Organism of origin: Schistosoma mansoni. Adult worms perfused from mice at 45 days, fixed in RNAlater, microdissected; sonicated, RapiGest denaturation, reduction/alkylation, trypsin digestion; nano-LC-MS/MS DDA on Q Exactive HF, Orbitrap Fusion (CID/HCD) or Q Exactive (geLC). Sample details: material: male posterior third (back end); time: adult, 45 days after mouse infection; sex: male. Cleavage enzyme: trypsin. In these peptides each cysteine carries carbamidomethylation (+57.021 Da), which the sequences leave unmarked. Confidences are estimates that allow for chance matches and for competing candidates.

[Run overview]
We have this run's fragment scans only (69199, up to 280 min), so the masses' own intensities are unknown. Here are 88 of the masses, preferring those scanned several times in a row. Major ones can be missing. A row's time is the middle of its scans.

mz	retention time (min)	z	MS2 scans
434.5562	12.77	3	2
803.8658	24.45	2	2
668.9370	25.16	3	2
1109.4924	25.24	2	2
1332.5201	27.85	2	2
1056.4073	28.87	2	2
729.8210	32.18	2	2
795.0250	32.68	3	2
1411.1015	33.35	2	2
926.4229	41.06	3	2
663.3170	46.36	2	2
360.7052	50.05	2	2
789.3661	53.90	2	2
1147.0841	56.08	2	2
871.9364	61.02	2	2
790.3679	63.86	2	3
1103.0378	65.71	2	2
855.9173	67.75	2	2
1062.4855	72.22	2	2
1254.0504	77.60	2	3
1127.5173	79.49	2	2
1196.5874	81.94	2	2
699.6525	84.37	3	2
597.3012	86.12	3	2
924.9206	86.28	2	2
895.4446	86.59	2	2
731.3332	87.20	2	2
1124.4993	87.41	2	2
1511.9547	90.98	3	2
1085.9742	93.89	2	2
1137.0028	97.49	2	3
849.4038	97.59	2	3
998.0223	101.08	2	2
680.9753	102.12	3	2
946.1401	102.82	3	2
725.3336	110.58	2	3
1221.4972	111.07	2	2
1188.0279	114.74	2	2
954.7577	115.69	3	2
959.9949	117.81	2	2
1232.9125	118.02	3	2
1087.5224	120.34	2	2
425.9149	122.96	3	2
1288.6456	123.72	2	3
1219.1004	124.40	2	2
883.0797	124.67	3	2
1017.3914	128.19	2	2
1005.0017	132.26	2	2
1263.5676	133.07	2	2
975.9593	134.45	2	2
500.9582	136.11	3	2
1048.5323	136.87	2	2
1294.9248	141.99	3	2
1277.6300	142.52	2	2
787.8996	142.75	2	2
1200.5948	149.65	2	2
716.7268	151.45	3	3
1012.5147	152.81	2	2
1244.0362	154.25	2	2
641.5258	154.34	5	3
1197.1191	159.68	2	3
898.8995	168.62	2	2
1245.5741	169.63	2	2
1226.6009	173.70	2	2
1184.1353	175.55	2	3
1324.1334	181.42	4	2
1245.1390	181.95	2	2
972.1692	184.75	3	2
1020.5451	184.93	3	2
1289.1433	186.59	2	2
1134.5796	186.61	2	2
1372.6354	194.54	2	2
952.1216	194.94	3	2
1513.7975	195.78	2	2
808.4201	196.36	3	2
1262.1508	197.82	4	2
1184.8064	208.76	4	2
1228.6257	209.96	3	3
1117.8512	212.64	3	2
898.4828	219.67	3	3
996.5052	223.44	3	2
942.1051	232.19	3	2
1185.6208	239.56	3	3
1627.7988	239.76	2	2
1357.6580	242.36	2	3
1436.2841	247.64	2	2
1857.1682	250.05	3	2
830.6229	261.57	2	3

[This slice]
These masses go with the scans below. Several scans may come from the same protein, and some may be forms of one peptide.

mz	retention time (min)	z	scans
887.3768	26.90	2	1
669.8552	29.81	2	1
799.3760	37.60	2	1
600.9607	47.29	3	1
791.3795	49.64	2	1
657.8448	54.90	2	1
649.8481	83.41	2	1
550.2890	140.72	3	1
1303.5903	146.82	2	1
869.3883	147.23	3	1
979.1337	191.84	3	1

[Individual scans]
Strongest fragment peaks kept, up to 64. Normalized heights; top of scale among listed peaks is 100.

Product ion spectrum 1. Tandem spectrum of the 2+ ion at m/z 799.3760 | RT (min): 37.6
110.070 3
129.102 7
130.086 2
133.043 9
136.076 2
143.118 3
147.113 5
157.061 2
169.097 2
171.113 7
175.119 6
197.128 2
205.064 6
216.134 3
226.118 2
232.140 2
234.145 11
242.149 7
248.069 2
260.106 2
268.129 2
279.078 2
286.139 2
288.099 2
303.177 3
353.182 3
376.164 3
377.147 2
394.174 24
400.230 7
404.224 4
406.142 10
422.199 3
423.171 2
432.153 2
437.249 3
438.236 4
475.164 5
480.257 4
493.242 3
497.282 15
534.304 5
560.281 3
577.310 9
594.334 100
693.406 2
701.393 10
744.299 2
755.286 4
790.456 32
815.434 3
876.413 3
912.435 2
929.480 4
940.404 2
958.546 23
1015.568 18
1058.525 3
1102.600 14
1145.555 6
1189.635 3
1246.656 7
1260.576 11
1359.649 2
Peptide: GM[+15.9949]M[+15.9949]GSSGPAPVPPPAGR
How sure: secure
From: KH domain-containing protein (A0A5K4F190)
Ions assigned: [(175.119, "y1"), (232.140, "y2"), (303.177, "y3"), (400.230, "y4"), (497.282, "y5"), (594.334, "y6"), (693.406, "y7"), (790.456, "y8"), (958.546, "y10"), (1015.568, "y11"), (1102.600, "y12"), (1189.635, "y13"), (1246.656, "y14"), (205.064, "b2"), (480.257, "y5-NH3"), (577.310, "y6-NH3"), (288.099, "b3-CH4SO"), (432.153, "b5-CH4SO"), (744.299, "b9-CH4SO"), (169.097, "internal PA"), (197.128, "internal PV"), (226.118, "internal GPA")]

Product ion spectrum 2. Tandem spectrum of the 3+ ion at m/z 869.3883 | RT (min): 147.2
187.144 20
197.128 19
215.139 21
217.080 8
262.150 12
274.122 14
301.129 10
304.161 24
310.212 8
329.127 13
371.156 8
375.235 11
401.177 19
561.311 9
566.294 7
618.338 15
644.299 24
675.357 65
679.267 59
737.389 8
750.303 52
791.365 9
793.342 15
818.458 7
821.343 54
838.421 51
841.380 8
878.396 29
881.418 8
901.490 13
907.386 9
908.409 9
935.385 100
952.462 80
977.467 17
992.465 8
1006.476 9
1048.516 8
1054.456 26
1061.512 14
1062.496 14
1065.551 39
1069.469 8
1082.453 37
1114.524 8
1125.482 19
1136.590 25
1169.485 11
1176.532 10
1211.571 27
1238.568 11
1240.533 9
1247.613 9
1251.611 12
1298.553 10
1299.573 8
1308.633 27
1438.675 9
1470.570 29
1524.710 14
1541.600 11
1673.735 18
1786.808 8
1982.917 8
Peptide: REDYDAANFSEGDALNYGGWLSR
How sure: secure
From: KH domain-containing protein (A0A5K4F190)
Ions assigned: [(262.150, "y2"), (375.235, "y3"), (561.311, "y4"), (618.338, "y5"), (675.357, "y6"), (838.421, "y7"), (952.462, "y8"), (1065.551, "y9"), (1136.590, "y10"), (1251.611, "y11"), (1308.633, "y12"), (1524.710, "y14"), (401.177, "b3"), (679.267, "b5"), (750.303, "b6"), (821.343, "b7"), (935.385, "b8"), (1082.453, "b9"), (1169.485, "b10"), (1470.570, "b13"), (1541.600, "b14"), (1048.516, "y9-NH3"), (793.342, "a7"), (907.386, "a8"), (1054.456, "a9"), (217.080, "internal SE"), (301.129, "internal GGW")]

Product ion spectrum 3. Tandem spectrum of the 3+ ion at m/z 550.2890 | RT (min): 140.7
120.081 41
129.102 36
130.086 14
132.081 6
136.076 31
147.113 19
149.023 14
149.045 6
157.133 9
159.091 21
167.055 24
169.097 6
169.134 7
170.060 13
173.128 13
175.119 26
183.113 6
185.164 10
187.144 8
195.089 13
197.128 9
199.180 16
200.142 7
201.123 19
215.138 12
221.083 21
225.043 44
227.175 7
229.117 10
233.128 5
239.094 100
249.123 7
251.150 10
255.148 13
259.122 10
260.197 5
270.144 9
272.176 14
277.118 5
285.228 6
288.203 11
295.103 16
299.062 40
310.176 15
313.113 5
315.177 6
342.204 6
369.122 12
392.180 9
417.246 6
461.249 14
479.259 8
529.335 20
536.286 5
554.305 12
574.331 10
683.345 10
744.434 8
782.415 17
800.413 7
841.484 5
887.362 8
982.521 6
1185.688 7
Peptide: GHLDLMSIVEHEIR
How sure: probable
From: Dynein heavy chain, cytoplasmic (A0A3Q0KQP0)
Ions assigned: [(175.119, "y1"), (288.203, "y2"), (417.246, "y3"), (554.305, "y4"), (683.345, "y5"), (782.415, "y6"), (195.089, "b2"), (536.286, "b5")]

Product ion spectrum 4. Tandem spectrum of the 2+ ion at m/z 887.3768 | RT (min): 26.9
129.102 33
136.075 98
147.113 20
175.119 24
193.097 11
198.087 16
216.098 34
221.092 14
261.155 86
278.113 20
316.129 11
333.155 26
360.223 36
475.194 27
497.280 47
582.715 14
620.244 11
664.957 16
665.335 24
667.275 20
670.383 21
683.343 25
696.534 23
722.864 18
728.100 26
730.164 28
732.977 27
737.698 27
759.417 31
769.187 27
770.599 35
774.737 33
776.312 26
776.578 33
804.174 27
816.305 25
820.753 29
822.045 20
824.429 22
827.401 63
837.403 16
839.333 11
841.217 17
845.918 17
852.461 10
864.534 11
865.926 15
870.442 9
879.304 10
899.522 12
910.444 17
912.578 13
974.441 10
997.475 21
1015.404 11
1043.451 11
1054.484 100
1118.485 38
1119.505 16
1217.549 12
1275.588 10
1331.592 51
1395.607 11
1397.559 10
Peptide: GGTYGGYGSM[+15.9949]GSGEHVGGK
How sure: secure
From: KH domain-containing protein (A0A5K4F190)
Ions assigned: [(147.113, "y1"), (261.155, "y3"), (360.223, "y4"), (497.280, "y5"), (683.343, "y7"), (827.401, "y9"), (974.441, "y10"), (1118.485, "y12"), (1395.607, "y15"), (216.098, "b3"), (129.102, "y1-H2O"), (665.335, "y7-H2O"), (997.475, "y11-CH4SO"), (1043.451, "y11-H2O"), (1054.484, "y12-CH4SO"), (1217.549, "y13-CH4SO"), (1331.592, "y15-CH4SO"), (198.087, "b3-H2O"), (475.194, "b6-H2O"), (278.113, "internal YGG"), (136.075, "Y immonium")]

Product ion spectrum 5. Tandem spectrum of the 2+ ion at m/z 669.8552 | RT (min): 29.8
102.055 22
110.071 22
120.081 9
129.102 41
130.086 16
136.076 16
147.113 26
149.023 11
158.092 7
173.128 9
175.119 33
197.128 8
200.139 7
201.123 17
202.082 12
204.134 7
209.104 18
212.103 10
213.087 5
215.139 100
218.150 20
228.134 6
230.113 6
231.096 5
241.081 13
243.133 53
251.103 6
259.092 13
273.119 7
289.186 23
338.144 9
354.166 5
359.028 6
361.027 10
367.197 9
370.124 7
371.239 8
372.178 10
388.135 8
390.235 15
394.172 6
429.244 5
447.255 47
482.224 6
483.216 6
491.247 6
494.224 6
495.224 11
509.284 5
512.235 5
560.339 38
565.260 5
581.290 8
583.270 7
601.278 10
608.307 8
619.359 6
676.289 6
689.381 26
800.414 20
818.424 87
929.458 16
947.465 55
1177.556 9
Peptide: AHEAIVQVTGDAK
How sure: favoured
Alternatives: AHEAIQVVTGDAK, outside chance
From: Dynein heavy chain, cytoplasmic (A0A3Q0KQP0), if the peptide is right
Ions assigned, assuming the first: [(147.113, "y1"), (218.150, "y2"), (491.247, "y5"), (209.104, "b2"), (338.144, "b3"), (129.102, "y1-H2O"), (130.086, "y1-NH3"), (200.139, "y2-H2O"), (201.123, "y2-NH3"), (800.414, "y8-NH3"), (102.055, "E immonium"), (110.071, "H immonium")]

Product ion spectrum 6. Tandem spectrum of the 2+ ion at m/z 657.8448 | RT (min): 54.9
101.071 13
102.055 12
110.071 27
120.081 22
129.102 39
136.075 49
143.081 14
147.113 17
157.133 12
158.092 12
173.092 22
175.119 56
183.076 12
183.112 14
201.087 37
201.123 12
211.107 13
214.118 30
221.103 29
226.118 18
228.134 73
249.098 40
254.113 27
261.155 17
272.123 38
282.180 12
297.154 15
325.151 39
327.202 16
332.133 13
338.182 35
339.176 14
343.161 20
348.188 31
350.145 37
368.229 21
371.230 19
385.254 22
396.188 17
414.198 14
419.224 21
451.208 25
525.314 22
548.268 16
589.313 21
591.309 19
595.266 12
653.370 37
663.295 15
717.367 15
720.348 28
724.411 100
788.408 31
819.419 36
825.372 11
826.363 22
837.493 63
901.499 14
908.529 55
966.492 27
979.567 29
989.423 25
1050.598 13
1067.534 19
Peptide: EAAAALAQGM[+15.9949]PLR
How sure: secure
From: KH domain-containing protein (A0A5K4F190)
Ions assigned: [(175.119, "y1"), (385.254, "y3"), (589.313, "y5"), (717.367, "y6"), (788.408, "y7"), (901.499, "y8"), (201.087, "b2"), (272.123, "b3"), (343.161, "b4"), (414.198, "b5"), (158.092, "y1-NH3"), (368.229, "y3-NH3"), (525.314, "y5-CH4SO"), (653.370, "y6-CH4SO"), (724.411, "y7-CH4SO"), (837.493, "y8-CH4SO"), (908.529, "y9-CH4SO"), (979.567, "y10-CH4SO"), (1050.598, "y11-CH4SO"), (183.076, "b2-H2O"), (254.113, "b3-H2O"), (325.151, "b4-H2O"), (396.188, "b5-H2O"), (102.055, "a1"), (173.092, "a2"), (214.118, "internal AAA"), (327.202, "internal AAAL"), (101.071, "Q immonium")]

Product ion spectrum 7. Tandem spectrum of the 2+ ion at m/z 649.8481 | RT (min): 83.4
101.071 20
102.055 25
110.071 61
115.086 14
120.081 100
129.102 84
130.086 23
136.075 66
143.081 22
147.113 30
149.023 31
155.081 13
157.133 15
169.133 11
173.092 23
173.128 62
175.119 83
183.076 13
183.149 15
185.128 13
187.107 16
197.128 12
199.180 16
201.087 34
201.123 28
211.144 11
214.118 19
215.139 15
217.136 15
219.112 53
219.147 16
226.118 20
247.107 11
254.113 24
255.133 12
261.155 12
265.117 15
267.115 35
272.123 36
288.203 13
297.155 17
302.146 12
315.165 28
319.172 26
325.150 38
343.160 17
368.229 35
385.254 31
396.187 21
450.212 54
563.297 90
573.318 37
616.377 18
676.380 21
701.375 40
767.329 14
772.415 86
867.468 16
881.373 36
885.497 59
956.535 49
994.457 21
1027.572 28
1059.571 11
Compared with scan 6, this peptide measures about 15.99 Da lighter. The peaks in common include that scan's b2, b3, b4, y1 and y3. Moved by the same mass: that scan's y5 to 573.318, y6 to 701.375, y7 to 772.415, y8 to 885.497.
Peptide: EAAAALAQGMPLR
How sure: secure
From: KH domain-containing protein (A0A5K4F190)
Ions assigned: [(175.119, "y1"), (288.203, "y2"), (385.254, "y3"), (573.318, "y5"), (701.375, "y6"), (772.415, "y7"), (885.497, "y8"), (956.535, "y9"), (1027.572, "y10"), (201.087, "b2"), (272.123, "b3"), (343.160, "b4"), (368.229, "y3-NH3"), (183.076, "b2-H2O"), (254.113, "b3-H2O"), (325.150, "b4-H2O"), (396.187, "b5-H2O"), (994.457, "b11-NH3"), (102.055, "a1"), (173.092, "a2"), (315.165, "a4"), (214.118, "internal AAA"), (101.071, "Q immonium")]

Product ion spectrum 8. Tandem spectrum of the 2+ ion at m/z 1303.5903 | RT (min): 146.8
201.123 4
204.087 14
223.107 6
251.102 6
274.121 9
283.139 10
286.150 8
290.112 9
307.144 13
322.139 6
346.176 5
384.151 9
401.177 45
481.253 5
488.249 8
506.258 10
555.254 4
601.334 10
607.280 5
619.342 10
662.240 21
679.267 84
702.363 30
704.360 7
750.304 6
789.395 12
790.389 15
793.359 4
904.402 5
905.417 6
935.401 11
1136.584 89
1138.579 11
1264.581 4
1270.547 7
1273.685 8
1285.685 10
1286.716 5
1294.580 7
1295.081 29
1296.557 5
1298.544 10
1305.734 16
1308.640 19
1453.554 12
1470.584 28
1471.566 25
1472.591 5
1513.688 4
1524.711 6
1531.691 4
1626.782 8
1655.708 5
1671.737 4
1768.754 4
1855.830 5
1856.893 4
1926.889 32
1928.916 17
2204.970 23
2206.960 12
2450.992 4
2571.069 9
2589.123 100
Same neutral mass as scan 2, at another charge and at about the same time. Recurring here: scan 2's b3, b5, b6, b8, b13, y10, y12 and y14.
Peptide: REDYDAANFSEGDALNYGGWLSR
How sure: probable
From: KH domain-containing protein (A0A5K4F190)
Ions assigned: [(1136.584, "y10"), (1308.640, "y12"), (1524.711, "y14"), (1856.893, "y17"), (286.150, "b2"), (401.177, "b3"), (679.267, "b5"), (750.304, "b6"), (935.401, "b8"), (1298.544, "b11"), (1470.584, "b13"), (1768.754, "b16"), (384.151, "b3-NH3"), (662.240, "b5-NH3"), (1453.554, "b13-NH3"), (1294.580, "precursor-H2O(2+)"), (1295.081, "precursor-NH3(2+)"), (201.123, "internal LS")]

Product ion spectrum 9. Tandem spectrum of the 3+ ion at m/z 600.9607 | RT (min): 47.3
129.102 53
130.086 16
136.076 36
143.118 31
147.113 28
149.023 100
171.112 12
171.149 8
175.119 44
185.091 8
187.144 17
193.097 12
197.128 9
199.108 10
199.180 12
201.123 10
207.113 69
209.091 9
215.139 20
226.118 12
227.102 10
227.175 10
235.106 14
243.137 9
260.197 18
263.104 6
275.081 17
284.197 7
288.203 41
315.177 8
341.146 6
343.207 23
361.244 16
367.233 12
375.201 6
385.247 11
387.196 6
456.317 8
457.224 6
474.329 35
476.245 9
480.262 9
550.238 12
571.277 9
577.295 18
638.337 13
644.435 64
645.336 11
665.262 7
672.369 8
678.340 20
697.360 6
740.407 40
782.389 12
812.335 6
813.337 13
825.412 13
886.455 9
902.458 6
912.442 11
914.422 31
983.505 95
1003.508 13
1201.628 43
Peptide: SFDPENKPTFSAHPAR
How sure: probable
From: Nucleolar protein 10 (C4QM46)
Ions assigned: [(175.119, "y1"), (343.207, "y3"), (480.262, "y4"), (638.337, "y6"), (886.455, "y8"), (983.505, "y9"), (235.106, "b2"), (207.113, "a2"), (341.146, "internal PEN")]

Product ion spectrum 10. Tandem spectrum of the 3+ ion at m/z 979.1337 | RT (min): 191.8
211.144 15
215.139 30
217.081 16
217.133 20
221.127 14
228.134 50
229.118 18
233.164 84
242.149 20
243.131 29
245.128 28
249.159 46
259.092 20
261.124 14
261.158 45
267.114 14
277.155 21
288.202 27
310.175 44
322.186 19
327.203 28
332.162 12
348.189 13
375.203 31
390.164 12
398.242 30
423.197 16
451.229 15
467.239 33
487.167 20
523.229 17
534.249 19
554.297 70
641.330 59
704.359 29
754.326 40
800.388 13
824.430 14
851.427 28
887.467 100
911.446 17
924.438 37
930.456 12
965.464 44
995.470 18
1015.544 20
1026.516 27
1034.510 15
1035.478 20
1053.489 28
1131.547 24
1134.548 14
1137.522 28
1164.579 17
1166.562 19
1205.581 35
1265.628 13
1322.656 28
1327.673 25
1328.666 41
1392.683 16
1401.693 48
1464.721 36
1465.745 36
Peptide: FLNFSDGSPYETLHSTISNAISPFYK
How sure: probable
From: Dynein heavy chain, cytoplasmic (A0A3Q0KQP0)
Ions assigned: [(310.175, "y2"), (554.297, "y4"), (641.330, "y5"), (1026.516, "y9"), (1327.673, "y12"), (1464.721, "y13"), (1034.510, "y18(2+)"), (261.158, "b2"), (375.203, "b3"), (233.164, "a2"), (332.162, "internal SPF"), (390.164, "internal PYE")]

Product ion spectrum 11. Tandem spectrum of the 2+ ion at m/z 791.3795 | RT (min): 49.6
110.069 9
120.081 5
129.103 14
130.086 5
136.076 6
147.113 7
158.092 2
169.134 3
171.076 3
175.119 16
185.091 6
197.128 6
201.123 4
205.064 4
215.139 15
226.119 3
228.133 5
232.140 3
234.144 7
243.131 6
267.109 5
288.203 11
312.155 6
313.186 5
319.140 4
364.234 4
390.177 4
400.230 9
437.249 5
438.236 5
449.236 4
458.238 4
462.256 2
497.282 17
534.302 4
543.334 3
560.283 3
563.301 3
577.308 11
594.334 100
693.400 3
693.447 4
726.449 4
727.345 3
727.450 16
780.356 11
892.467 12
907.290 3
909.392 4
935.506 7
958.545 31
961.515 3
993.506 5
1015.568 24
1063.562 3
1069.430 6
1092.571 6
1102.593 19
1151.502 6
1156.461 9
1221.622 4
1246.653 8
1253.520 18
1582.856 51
Against scan 1, the neutral mass is about 15.99 Da lighter. The peaks in common include that scan's y4, y5, y6, y7, y10, y11, y12 and y14.
Peptide: GM[+15.9949]MGSSGPAPVPPPAGR
How sure: probable
Alternatives: GMM[+15.9949]GSSGPAPVPPPAGR, outside chance
From: KH domain-containing protein (A0A5K4F190)
Ions assigned, assuming the first: [(175.119, "y1"), (232.140, "y2"), (400.230, "y4"), (497.282, "y5"), (594.334, "y6"), (693.400, "y7"), (958.545, "y10"), (1015.568, "y11"), (1102.593, "y12"), (1246.653, "y14"), (205.064, "b2"), (158.092, "y1-NH3"), (577.308, "y6-NH3"), (169.134, "internal PV-CO"), (197.128, "internal PV"), (226.119, "internal GPA")]

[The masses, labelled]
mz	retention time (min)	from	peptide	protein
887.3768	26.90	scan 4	GGTYGGYGSM[+15.9949]GSGEHVGGK	KH domain-containing protein (A0A5K4F190)
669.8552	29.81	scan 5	AHEAIVQVTGDAK (uncertain)	Dynein heavy chain, cytoplasmic (A0A3Q0KQP0), if the peptide is right
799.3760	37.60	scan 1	GM[+15.9949]M[+15.9949]GSSGPAPVPPPAGR	KH domain-containing protein (A0A5K4F190)
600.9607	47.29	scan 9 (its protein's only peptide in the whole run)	SFDPENKPTFSAHPAR	Nucleolar protein 10 (C4QM46) (rests on one peptide)
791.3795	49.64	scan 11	GM[+15.9949]MGSSGPAPVPPPAGR (site uncertain)	KH domain-containing protein (A0A5K4F190)
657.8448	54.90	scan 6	EAAAALAQGM[+15.9949]PLR	KH domain-containing protein (A0A5K4F190)
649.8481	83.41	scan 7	EAAAALAQGMPLR	KH domain-containing protein (A0A5K4F190)
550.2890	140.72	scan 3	GHLDLMSIVEHEIR	Dynein heavy chain, cytoplasmic (A0A3Q0KQP0)
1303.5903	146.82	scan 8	REDYDAANFSEGDALNYGGWLSR	KH domain-containing protein (A0A5K4F190)
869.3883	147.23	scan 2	REDYDAANFSEGDALNYGGWLSR	KH domain-containing protein (A0A5K4F190)
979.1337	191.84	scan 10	FLNFSDGSPYETLHSTISNAISPFYK	Dynein heavy chain, cytoplasmic (A0A3Q0KQP0)

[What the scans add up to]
- Scans 1, 2, 4, 6, 7, 8 and 11: 4 peptides of KH domain-containing protein (A0A5K4F190). These scans cover residues 211-246, 324-340 and 426-444 of its 453 residues.
- Scans 3 and 10: 2 peptides of Dynein heavy chain, cytoplasmic (A0A3Q0KQP0). These scans cover residues 130-155 and 4130-4143 of its 4769 residues. Scan 5 may belong here too.